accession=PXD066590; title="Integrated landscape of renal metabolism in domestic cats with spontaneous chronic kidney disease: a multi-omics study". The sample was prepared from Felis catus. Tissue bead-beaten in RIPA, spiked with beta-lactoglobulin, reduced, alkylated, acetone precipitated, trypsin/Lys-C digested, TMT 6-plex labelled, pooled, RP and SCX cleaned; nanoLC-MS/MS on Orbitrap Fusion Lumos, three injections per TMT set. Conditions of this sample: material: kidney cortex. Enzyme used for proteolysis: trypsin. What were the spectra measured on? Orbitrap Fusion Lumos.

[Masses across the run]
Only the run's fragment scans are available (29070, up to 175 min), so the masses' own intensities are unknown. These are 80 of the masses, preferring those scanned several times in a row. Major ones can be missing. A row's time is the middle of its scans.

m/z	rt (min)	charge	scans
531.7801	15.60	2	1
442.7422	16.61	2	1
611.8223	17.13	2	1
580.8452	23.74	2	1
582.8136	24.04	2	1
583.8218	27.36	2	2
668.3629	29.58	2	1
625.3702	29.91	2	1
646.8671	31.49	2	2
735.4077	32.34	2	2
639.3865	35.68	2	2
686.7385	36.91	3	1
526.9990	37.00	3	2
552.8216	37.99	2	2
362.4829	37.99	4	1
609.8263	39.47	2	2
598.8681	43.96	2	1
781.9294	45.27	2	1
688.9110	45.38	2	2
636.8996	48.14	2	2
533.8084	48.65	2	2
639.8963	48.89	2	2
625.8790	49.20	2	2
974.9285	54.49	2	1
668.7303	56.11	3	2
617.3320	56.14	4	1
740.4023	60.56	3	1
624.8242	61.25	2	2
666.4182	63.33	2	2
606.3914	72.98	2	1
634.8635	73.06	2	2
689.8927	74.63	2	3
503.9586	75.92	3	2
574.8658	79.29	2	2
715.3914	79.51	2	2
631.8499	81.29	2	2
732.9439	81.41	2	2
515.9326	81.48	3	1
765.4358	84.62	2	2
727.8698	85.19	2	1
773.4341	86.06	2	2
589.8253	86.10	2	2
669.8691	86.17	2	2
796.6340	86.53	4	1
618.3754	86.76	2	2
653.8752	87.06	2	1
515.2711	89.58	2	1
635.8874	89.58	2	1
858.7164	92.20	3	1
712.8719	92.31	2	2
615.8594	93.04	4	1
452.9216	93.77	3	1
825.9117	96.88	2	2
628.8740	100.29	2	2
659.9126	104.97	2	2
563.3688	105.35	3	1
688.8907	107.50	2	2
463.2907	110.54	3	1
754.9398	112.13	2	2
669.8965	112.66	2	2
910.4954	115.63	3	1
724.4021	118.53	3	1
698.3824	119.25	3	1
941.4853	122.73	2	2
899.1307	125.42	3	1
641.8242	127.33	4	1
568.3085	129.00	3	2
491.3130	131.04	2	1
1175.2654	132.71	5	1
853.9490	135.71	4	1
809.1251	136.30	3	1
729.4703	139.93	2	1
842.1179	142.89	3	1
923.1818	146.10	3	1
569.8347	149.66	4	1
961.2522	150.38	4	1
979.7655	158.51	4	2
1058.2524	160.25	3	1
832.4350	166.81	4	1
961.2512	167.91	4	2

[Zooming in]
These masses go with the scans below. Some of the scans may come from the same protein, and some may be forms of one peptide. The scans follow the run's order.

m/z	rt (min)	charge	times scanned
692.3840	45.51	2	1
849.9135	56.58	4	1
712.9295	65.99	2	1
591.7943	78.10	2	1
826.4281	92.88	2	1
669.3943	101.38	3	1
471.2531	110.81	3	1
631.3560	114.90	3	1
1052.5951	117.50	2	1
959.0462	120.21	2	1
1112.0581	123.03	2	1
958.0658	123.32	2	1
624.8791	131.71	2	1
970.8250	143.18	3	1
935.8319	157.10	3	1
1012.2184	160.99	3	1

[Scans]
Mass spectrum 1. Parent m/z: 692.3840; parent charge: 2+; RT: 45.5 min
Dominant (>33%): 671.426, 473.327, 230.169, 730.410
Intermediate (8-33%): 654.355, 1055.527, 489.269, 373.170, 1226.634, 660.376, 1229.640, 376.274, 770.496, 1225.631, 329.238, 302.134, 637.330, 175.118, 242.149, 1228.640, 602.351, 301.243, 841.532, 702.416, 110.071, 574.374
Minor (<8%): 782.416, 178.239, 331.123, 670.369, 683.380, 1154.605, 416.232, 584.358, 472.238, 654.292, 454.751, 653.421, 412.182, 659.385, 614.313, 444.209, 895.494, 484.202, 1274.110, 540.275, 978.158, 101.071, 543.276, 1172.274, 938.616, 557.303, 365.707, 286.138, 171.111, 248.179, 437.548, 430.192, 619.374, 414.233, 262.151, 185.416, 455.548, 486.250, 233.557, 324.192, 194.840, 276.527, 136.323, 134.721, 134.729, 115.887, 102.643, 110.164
Assigned peaks:
175.118  y1 +R
262.151  y2 +S
557.303  y5 +PPT
654.355  y6 +P
782.416  y7 +Q
895.494  y8 +L
1055.527  y9 +C(cam)
329.238  b1 +(tmt)-V
489.269  b2 +C(cam)
602.351  b3 +L
730.410  b4 +Q
540.275  y5-17
637.330  y6-17
301.243  a1
702.416  a4
683.380  p-18^2+
286.138  internal-PTS
101.071  immonium Q
230.169  tag ion
Best match: (tmt)-VC(cam)LQPPPTSR (99%)
Protein: Valine--tRNA ligase (VARS1, A0ABI7Y7N7)

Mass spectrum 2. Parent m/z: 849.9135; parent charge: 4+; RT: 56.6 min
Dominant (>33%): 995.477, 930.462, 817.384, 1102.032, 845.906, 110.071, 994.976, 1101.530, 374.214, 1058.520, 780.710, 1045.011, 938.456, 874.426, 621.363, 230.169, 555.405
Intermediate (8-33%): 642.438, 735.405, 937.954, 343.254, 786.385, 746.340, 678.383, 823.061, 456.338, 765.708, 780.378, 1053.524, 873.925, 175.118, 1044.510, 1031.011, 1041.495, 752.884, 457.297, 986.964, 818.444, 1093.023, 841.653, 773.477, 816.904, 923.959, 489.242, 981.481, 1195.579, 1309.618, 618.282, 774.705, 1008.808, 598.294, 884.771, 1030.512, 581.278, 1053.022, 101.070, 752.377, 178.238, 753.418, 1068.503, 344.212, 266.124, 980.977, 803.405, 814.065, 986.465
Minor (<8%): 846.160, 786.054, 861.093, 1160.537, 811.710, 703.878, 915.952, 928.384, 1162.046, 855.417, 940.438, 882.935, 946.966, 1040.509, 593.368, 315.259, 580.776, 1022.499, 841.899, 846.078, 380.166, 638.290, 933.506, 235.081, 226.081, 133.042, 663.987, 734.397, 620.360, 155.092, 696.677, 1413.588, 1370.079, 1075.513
Assigned peaks:
175.118  y1 +R
374.214  y3 +AQ
489.242  y4 +D
618.282  y5 +E
746.340  y6 +Q
817.384  y7 +A
930.462  y8 +L
1058.520  y9 +Q
1195.579  y10 +H
598.294  y10^2+
1309.618  y11 +N
343.254  b1 +(tmt)-L
456.338  b2 +L
555.405  b3 +V
642.438  b4 +S
773.477  b5 +M
933.506  b6 +C(cam)
752.377  b11^2+
816.904  b12^2+ +E
873.925  b13^2+ +N
937.954  b14^2+ +Q
994.976  b15^2+ +N
1044.510  b16^2+ +V
1101.530  b17^2+ +N
780.378  b18^3+ +H
823.061  b19^3+ +Q
1040.509  y9-18
1041.495  y9-17
986.465  b15-17^2+
1093.023  b17-17^2+
315.259  a1
266.124  internal-HQ
380.166  internal-NHQ
101.070  immonium Q
110.071  immonium H
133.042  immonium C(cam)
230.169  tag ion
780.710  b18^3+ isotope
874.426  b13^2+ isotope
938.456  b14^2+ isotope
986.964  b15-17^2+ isotope
995.477  b15^2+ isotope
1045.011  b16^2+ isotope
1102.032  b17^2+ isotope
Best match: (tmt)-LLVSMC(cam)QGNRDENQNVNHQLAQEDAQR (99%)
Protein: Annexin (PPP3CB, A0ABI7ZKJ9)

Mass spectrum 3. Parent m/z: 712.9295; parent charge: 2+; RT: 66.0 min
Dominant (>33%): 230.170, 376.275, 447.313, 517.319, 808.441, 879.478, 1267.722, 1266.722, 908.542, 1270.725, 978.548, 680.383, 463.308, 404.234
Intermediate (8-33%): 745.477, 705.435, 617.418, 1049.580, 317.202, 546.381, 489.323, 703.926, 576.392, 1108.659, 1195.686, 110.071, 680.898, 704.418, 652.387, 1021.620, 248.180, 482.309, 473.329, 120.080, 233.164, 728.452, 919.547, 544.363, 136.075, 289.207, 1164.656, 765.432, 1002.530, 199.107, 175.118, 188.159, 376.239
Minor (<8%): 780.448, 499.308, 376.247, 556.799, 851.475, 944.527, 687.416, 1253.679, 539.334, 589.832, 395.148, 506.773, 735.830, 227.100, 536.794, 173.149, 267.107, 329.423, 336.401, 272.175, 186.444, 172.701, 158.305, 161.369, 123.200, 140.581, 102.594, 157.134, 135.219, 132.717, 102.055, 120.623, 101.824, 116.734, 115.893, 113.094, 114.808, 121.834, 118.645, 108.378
Assigned peaks:
376.275  y1 +K(tmt)
447.313  y2 +A
546.381  y3 +V
617.418  y4 +A
745.477  y5 +Q
908.542  y6 +Y
1021.620  y7 +L
1108.659  y8 +S
317.202  b1 +(tmt)-S
404.234  b2 +S
517.319  b3 +L
680.383  b4 +Y
808.441  b5 +Q
879.478  b6 +A
978.548  b7 +V
1049.580  b8 +A
728.452  y5-17
499.308  b3-18
289.207  a1
376.239  a2
489.323  a3
652.387  a4
780.448  a5
703.926  p-18^2+
704.418  p-17^2+
136.075  immonium Y
230.170  tag ion
Best match: (tmt)-SSLYQAVAK(tmt) (99%)
Protein: Ubiquinol-cytochrome c reductase core protein 2 (UQCRC2, A0ABI7YQ76)

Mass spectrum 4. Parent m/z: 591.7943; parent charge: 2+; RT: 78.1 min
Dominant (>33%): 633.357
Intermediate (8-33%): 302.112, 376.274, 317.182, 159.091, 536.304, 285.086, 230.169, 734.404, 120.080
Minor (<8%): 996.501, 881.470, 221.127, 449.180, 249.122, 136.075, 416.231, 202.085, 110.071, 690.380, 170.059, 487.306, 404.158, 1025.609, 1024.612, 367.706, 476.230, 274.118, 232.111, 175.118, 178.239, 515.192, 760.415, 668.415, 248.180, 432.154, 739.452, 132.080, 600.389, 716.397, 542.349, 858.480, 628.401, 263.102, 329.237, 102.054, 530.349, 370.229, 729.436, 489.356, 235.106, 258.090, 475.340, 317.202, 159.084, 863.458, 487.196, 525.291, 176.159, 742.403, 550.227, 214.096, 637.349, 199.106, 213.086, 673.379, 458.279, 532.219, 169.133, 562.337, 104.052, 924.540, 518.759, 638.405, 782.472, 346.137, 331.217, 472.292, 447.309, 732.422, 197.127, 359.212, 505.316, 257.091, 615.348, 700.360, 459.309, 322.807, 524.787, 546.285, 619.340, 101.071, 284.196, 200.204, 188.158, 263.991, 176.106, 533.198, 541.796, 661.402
Assigned peaks:
376.274  y1 +K(tmt)
536.304  y2 +C(cam)
633.357  y3 +P
734.404  y4 +T
367.706  y4^2+
881.470  y5 +F
996.501  y6 +D
302.112  b2 +WD
449.180  b3 +F
550.227  b4 +T
615.348  y3-18
716.397  y4-18
863.458  y5-18
532.219  b4-18
274.118  a2
199.106  internal-TP
221.127  internal-FT-28
235.106  internal-DF-28
249.122  internal-FT
258.090  internal-PC(cam)
263.102  internal-DF
120.080  immonium F
159.091  immonium W
230.169  tag ion
Best match: WDFTPC(cam)K(tmt) (99%)
Protein: V-type proton ATPase catalytic subunit A (ATP6V1A, A0ABI7XGE4)

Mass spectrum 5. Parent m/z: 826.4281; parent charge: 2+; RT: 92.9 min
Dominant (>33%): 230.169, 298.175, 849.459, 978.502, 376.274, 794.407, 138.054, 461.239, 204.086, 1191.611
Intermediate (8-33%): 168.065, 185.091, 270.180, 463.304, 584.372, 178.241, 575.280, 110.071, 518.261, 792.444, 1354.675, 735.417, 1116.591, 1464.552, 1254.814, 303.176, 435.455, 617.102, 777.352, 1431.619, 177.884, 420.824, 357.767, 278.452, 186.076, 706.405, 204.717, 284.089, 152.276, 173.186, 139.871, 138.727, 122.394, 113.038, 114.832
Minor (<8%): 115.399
Assigned peaks:
376.274  y1 +K(tmt)
463.304  y2 +S
735.417  y5 +GSQ
792.444  y6 +G
849.459  y7 +G
978.502  y8 +E
1191.611  y11 +GGV
1354.675  y12 +Y
185.091  b2 +(ac)-AA
298.175  b3 +L
461.239  b4 +Y
518.261  b5 +G
575.280  b6 +G
1116.591  y10-18
270.180  a3
230.169  tag ion
Best match: (ac)-AALYGGVEGGGSQSK(tmt) (99%)
Protein: N-acetyl-D-glucosamine kinase (NAGK, A0ABI7XPT4)

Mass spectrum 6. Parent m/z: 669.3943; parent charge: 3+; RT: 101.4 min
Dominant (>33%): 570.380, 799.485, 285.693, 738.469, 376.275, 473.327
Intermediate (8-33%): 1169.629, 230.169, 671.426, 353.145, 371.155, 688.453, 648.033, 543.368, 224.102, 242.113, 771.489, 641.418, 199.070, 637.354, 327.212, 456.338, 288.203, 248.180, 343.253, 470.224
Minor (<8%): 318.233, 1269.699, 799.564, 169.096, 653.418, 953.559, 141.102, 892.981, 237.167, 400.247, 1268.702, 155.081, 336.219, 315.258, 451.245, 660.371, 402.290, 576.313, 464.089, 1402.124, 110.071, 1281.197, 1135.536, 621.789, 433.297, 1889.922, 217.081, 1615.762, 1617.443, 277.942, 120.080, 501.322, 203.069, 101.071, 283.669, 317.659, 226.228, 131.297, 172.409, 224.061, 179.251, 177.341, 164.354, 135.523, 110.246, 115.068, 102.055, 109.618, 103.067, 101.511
Assigned peaks:
376.275  y1 +K(tmt)
473.327  y2 +P
237.167  y2^2+
570.380  y3 +P
285.693  y3^2+
641.418  y4 +A
738.469  y5 +P
343.253  b1 +(tmt)-L
456.338  b2 +L
543.368  b3 +S
671.426  b4 +Q
799.485  b5 +Q
953.559  b7 +PG
1169.629  b9 +SE
1268.702  b10 +V
653.418  b4-18
315.258  a1
771.489  a5
141.102  internal-PA-28
155.081  internal-PG
169.096  internal-PA
199.070  internal-SE-18
217.081  internal-SE
224.102  internal-PGS-18
242.113  internal-PGS
371.155  internal-PGSE
470.224  internal-PGSEV
101.071  immonium Q
102.055  immonium E
230.169  tag ion
1269.699  b10 isotope
Best match: (tmt)-LLSQQPGSEVPAPPK(tmt) (99%)
Protein: Valine--tRNA ligase (VARS1, A0ABI7Y7N7)

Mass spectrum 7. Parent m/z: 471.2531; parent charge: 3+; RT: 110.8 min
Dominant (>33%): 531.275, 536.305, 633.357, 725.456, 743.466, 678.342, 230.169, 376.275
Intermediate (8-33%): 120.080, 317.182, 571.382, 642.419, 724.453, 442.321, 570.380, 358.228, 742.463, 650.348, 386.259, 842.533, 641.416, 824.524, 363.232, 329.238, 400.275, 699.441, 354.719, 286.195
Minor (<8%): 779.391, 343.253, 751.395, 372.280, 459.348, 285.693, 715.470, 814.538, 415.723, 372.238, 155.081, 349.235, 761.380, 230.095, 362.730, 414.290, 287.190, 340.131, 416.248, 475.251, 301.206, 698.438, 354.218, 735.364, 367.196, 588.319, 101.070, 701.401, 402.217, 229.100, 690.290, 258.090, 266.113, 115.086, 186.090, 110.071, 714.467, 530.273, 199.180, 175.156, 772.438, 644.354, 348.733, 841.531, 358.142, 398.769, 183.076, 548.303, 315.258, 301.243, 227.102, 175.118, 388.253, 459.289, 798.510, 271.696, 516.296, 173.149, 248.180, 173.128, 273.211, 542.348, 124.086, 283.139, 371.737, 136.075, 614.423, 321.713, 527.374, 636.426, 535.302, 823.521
Compared with scan 4, this peptide measures about 229.16 Da heavier. Recurring here: that scan's y1, y2 and y3. Moved by the same mass: scan 4's b2 to 531.275, b3 to 678.342, b4 to 779.391.
Assigned peaks:
376.275  y1 +K(tmt)
536.305  y2 +C(cam)
633.357  y3 +P
317.182  y3^2+
416.248  b1 +(tmt)-W
531.275  b2 +D
678.342  b3 +F
779.391  b4 +T
761.380  b4-18
388.253  a1
650.348  a3
751.395  a4
120.080  immonium F
230.169  tag ion
Best match: (tmt)-WDFTPC(cam)K(tmt) (98%)
Protein: V-type proton ATPase catalytic subunit A (ATP6V1A, A0ABI7XGE4)

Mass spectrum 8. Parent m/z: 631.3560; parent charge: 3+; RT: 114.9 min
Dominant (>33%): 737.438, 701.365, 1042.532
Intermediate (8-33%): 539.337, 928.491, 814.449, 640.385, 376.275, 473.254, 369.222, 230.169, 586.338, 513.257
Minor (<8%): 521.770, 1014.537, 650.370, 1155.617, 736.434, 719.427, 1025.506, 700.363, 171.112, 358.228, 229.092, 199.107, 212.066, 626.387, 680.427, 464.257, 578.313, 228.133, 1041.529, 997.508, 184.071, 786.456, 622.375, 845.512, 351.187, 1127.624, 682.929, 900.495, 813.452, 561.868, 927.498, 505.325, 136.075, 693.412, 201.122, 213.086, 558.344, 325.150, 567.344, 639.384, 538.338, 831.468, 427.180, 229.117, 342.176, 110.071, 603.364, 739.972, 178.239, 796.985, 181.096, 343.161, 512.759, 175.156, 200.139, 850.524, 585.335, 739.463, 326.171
Assigned peaks:
376.275  y1 +K(tmt)
539.337  y2 +Y
640.385  y3 +T
737.438  y4 +P
369.222  y4^2+
850.524  y5 +I
358.228  b1 +(tmt)-Q
473.254  b2 +D
586.338  b3 +L
701.365  b4 +D
814.449  b5 +I
928.491  b6 +N
1042.532  b7 +N
1155.617  b8 +I
622.375  y3-18
719.427  y4-18
1025.506  b7-17
558.344  a3
786.456  a5
900.495  a6
1014.537  a7
1127.624  a8
171.112  internal-PT-28
181.096  internal-PT-18
199.107  internal-PT
200.139  internal-IN-28
201.122  internal-DL-28
228.133  internal-IN
229.092  internal-NN
229.117  internal-DL
342.176  internal-INN
343.161  internal-DIN
136.075  immonium Y
230.169  tag ion
Best match: (tmt)-QDLDINNIPTYK(tmt) (99%)
Protein: Calbindin (CALB1, A0ABI7YN78)

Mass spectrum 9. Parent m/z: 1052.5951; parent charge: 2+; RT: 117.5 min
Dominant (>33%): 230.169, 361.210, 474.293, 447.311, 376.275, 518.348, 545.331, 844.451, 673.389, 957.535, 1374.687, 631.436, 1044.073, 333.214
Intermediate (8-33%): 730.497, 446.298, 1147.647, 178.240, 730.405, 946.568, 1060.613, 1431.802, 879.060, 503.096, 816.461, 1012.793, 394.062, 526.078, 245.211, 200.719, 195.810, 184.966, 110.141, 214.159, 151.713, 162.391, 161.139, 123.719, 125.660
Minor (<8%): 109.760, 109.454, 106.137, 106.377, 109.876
Assigned peaks:
376.275  y1 +K(tmt)
447.311  y2 +A
518.348  y3 +A
631.436  y4 +L
730.497  y5 +V
946.568  y7 +TD
1060.613  y8 +N
1147.647  y9 +S
1431.802  y12 +GNL
361.210  b1 +(tmt)-M
474.293  b2 +I
545.331  b3 +A
673.389  b4 +Q
730.405  b5 +G
844.451  b6 +N
957.535  b7 +L
1374.687  b11
333.214  a1
446.298  a2
816.461  a6
1044.073  p-17^2+
230.169  tag ion
Best match: (tmt)-MIAQGNLSNTDVLAAK(tmt) (99%)
Protein: Ubiquinol-cytochrome c reductase core protein 2 (UQCRC2, A0ABI7YQ76)

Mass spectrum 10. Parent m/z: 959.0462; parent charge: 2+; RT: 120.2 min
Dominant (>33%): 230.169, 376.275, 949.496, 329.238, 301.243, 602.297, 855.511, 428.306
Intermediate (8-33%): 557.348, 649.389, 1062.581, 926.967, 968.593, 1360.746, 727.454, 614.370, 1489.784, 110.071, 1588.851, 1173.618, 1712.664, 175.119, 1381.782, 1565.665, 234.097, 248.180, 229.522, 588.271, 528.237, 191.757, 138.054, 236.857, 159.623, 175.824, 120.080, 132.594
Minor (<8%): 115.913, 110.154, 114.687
Assigned peaks:
376.275  y1 +K(tmt)
649.389  y3 +C(cam)L
949.496  y6 +GNE
1062.581  y7 +I
1360.746  y10 +GLQ
1489.784  y11 +E
1588.851  y12 +V
329.238  b1 +(tmt)-V
428.306  b2 +V
557.348  b3 +E
614.370  b4 +G
727.454  b5 +L
855.511  b6 +Q
968.593  b7 +I
1173.618  y8-17
301.243  a1
230.169  tag ion
Best match: (tmt)-VVEGLQIGNEC(cam)LK(tmt) (99%)
Protein: Charged multivesicular body protein 6 (CHMP6, A0ABI7ZRT6)

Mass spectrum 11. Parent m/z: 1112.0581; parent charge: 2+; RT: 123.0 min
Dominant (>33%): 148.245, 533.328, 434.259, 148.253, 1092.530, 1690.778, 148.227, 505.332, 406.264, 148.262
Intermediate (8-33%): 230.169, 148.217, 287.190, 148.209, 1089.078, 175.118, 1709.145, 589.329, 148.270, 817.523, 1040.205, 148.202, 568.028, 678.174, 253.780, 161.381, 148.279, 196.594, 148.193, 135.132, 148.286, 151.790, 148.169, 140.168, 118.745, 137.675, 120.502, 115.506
Assigned peaks:
175.118  y1 +R
589.329  y5
1092.530  y10
1690.778  y16
287.190  b1 +(tmt)-G
434.259  b2 +F
533.328  b3 +V
406.264  a2
505.332  a3
230.169  tag ion
Best match: (tmt)-GFVPSPTSEPGGYESLVDR (90%)
Protein: Valine--tRNA ligase (VARS1, A0ABI7Y7N7)

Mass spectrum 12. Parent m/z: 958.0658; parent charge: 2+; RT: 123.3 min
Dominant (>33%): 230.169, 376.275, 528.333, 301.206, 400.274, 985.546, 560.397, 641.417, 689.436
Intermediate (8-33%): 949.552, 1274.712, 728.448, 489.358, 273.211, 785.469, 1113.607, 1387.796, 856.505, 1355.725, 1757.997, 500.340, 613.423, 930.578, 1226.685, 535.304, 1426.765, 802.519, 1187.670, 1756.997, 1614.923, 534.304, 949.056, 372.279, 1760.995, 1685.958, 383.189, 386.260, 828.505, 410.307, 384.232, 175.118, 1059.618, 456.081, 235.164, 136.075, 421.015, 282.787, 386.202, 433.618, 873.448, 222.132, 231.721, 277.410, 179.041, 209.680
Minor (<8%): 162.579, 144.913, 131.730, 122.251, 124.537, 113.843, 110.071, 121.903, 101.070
Assigned peaks:
376.275  y1 +K(tmt)
489.358  y2 +L
560.397  y3 +A
689.436  y4 +E
802.519  y5 +L
930.578  y6 +Q
1059.618  y7 +E
1187.670  y9 +GA
1274.712  y10 +S
1387.796  y11 +L
1614.923  y13 +VQ
301.206  b1 +(tmt)-A
400.274  b2 +V
528.333  b3 +Q
641.417  b4 +L
728.448  b5 +S
785.469  b6 +G
856.505  b7 +A
985.546  b8 +E
1113.607  b9 +Q
1226.685  b10 +L
1355.725  b11 +E
1426.765  b12 +A
273.211  a1
372.279  a2
500.340  a3
613.423  a4
828.505  a7
949.056  p-18^2+
949.552  p-17^2+
386.202  internal-QLSG
101.070  immonium Q
230.169  tag ion
Best match: (tmt)-AVQLSGAEQLEALK(tmt) (99%)
Protein: COP9 signalosome complex subunit 4 (COPS4, A0ABI7Y5P5)

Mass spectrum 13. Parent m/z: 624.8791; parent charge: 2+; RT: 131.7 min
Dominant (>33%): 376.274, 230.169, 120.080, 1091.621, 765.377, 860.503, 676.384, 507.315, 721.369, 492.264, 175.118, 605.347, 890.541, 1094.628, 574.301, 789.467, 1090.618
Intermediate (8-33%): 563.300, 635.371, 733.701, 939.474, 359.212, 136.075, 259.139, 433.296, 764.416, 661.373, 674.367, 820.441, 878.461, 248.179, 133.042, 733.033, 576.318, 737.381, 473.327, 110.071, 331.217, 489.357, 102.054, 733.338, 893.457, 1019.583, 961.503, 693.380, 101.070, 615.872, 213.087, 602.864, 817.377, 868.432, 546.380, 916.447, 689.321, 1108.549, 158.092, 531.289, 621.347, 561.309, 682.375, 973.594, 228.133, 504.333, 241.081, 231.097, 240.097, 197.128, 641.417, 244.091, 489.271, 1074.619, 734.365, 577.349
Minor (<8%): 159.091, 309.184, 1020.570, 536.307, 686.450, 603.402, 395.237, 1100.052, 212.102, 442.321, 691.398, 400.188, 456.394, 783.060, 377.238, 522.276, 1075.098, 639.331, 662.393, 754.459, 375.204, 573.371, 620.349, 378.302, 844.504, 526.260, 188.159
Assigned peaks:
175.118  y1 +R
573.371  y5
686.450  y6 +I
890.541  y8 +GF
359.212  b1 +(tmt)-E
563.300  b3 +GF
676.384  b4 +I
789.467  b5 +L
860.503  b6 +A
973.594  b7 +L
158.092  y1-17
259.139  y2-17
331.217  a1
615.872  p-18^2+
102.054  immonium E
120.080  immonium F
230.169  tag ion
Best match: (tmt)-EGFILALTR (99%)
Protein: N-acetyl-D-glucosamine kinase (NAGK, A0ABI7XPT4)

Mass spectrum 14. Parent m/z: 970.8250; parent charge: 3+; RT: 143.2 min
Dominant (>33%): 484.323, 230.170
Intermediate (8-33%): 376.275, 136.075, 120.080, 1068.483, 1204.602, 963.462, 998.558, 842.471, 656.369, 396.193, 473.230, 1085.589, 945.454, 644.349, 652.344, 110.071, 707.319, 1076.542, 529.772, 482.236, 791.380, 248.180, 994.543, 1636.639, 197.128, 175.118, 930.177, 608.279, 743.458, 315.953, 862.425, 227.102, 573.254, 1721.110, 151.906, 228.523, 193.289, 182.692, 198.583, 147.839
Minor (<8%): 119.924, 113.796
Assigned peaks:
175.118  y1 +R
484.323  y4 +PVL
656.369  y6 +GD
842.471  y8 +SV
998.558  y10 +GV
1085.589  y11 +S
644.349  b4
791.380  b5 +M(ox)
963.462  b7 +AT
1076.542  b8 +I
1204.602  b9 +Q
945.454  b7-18
197.128  internal-PV
136.075  immonium Y
230.170  tag ion
Best match: (tmt)-LEGDM(ox)ATIQVYEETSGVSVGDPVLR (99%)
Protein: V-type proton ATPase catalytic subunit A (ATP6V1A, A0ABI7XGE4)

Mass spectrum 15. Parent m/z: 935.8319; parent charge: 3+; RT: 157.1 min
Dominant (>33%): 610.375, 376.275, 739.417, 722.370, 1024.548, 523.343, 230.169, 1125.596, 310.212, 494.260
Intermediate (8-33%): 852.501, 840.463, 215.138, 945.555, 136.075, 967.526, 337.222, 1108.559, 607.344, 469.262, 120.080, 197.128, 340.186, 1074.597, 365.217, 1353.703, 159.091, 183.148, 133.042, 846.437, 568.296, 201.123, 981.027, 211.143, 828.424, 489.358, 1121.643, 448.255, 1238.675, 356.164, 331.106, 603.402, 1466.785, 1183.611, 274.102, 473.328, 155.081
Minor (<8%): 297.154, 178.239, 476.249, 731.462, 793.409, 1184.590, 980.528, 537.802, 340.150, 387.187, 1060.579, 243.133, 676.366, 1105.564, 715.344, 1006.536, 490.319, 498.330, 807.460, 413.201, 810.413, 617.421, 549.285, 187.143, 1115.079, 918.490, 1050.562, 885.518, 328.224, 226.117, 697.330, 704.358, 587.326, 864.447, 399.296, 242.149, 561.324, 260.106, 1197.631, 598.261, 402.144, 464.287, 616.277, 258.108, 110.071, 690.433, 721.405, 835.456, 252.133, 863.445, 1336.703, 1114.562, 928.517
Assigned peaks:
376.275  y1 +K(tmt)
523.343  y2 +F
610.375  y3 +S
739.417  y4 +E
852.501  y5 +L
967.526  y6 +D
1024.548  y7 +G
1125.596  y8 +T
1238.675  y9 +L
1353.703  y10 +D
1466.785  y11 +L
980.528  y16^2+
864.447  y22^3+
215.138  b2 +LT
328.224  b3 +L
587.326  b5 +VC(cam)
846.437  b8 +STA
721.405  y4-18
1006.536  y7-18
197.128  b2-18
310.212  b3-18
828.424  b8-18
187.143  a2
155.081  internal-PG
183.148  internal-PL-28
211.143  internal-PL
226.117  internal-APG
243.133  internal-LE
252.133  internal-PGP
260.106  internal-VC(cam)
274.102  internal-TGD
340.186  internal-PLE
365.217  internal-PGPL
387.187  internal-DLTG
494.260  internal-PGPLE
568.296  internal-PLELD
607.344  internal-PGPLEL
120.080  immonium F
133.042  immonium C(cam)
230.169  tag ion
981.027  y16^2+ isotope
Best match: LTLVC(cam)STAPGPLELDLTGDLESFK(tmt) (99%)
Protein: Rho GDP-dissociation inhibitor 1 (ARHGDIA, A0ABI7YR66)

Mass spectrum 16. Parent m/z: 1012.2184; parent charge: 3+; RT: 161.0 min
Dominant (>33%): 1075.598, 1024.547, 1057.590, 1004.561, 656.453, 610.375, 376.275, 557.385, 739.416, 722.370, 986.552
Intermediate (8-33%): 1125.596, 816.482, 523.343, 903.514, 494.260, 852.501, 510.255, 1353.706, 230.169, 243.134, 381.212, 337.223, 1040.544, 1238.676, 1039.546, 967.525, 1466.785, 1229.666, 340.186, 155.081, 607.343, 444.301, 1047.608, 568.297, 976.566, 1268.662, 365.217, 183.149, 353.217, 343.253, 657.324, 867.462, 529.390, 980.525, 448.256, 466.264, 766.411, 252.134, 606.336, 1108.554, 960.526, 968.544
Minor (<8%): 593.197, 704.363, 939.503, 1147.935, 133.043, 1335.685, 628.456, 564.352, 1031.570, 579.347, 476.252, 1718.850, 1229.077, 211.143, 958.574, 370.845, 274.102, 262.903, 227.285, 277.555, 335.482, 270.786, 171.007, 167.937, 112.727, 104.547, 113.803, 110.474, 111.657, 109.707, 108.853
Compared with scan 15, this peptide measures about 229.16 Da heavier. Recurring here: that scan's y5, y6, y7, y8, y9, y10, y11 and y16^2+. Moved by the same mass: scan 15's b2 to 444.301, b3 to 557.385, b5 to 816.482, b8 to 1075.598.
Assigned peaks:
376.275  y1 +K(tmt)
523.343  y2 +F
610.375  y3 +S
739.416  y4 +E
852.501  y5 +L
967.525  y6 +D
1024.547  y7 +G
1125.596  y8 +T
1238.676  y9 +L
1353.706  y10 +D
1466.785  y11 +L
980.525  y16^2+
343.253  b1 +(tmt)-L
444.301  b2 +T
557.385  b3 +L
656.453  b4 +V
816.482  b5 +C(cam)
903.514  b6 +S
1004.561  b7 +T
1075.598  b8 +A
1229.666  b10 +PG
1335.685  y10-18
986.552  b7-18
1057.590  b8-18
529.390  a3
628.456  a4
976.566  a7
1047.608  a8
155.081  internal-PG
183.149  internal-PL-28
211.143  internal-PL
243.134  internal-LE
252.134  internal-PGP
274.102  internal-TGD
340.186  internal-PLE
365.217  internal-PGPL
494.260  internal-PGPLE
568.297  internal-PLELD
607.343  internal-PGPLEL
133.043  immonium C(cam)
230.169  tag ion
Best match: (tmt)-LTLVC(cam)STAPGPLELDLTGDLESFK(tmt) (99%)
Protein: Rho GDP-dissociation inhibitor 1 (ARHGDIA, A0ABI7YR66)

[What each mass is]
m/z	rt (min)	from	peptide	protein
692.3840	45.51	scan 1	(tmt)-VC(cam)LQPPPTSR	VARS1
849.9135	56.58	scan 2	(tmt)-LLVSMC(cam)QGNRDENQNVNHQLAQEDAQR	PPP3CB
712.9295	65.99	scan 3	(tmt)-SSLYQAVAK(tmt)	UQCRC2
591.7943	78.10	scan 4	WDFTPC(cam)K(tmt)	ATP6V1A
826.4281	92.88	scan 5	(ac)-AALYGGVEGGGSQSK(tmt)	NAGK
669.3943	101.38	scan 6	(tmt)-LLSQQPGSEVPAPPK(tmt)	VARS1
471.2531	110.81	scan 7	(tmt)-WDFTPC(cam)K(tmt)	ATP6V1A
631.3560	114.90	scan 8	(tmt)-QDLDINNIPTYK(tmt)	CALB1
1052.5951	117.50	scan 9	(tmt)-MIAQGNLSNTDVLAAK(tmt)	UQCRC2
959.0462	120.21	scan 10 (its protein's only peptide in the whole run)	(tmt)-VVEGLQIGNEC(cam)LK(tmt)	CHMP6 (rests on one peptide)
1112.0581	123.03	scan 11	(tmt)-GFVPSPTSEPGGYESLVDR	VARS1
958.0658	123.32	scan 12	(tmt)-AVQLSGAEQLEALK(tmt)	COPS4
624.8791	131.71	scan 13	(tmt)-EGFILALTR	NAGK
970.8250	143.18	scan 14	(tmt)-LEGDM(ox)ATIQVYEETSGVSVGDPVLR	ATP6V1A
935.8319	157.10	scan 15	LTLVC(cam)STAPGPLELDLTGDLESFK(tmt)	ARHGDIA
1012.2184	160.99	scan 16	(tmt)-LTLVC(cam)STAPGPLELDLTGDLESFK(tmt)	ARHGDIA

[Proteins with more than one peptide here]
- Scans 1, 6 and 11: 3 peptides of Valine--tRNA ligase (VARS1, A0ABI7Y7N7). These scans cover residues 40-49, 215-229 and 968-986 of its 1265 residues.
- Scans 3 and 9: 2 peptides of Ubiquinol-cytochrome c reductase core protein 2 (UQCRC2, A0ABI7YQ76). These scans cover residues 307-315 and 360-375 of its 453 residues.
- Scans 4, 7 and 14: 2 peptides of V-type proton ATPase catalytic subunit A (ATP6V1A, A0ABI7XGE4). These scans cover residues 58-82 and 134-140 of its 618 residues.
- Scans 5 and 13: 2 peptides of N-acetyl-D-glucosamine kinase (NAGK, A0ABI7XPT4). These scans cover residues 2-16 and 281-289 of its 344 residues.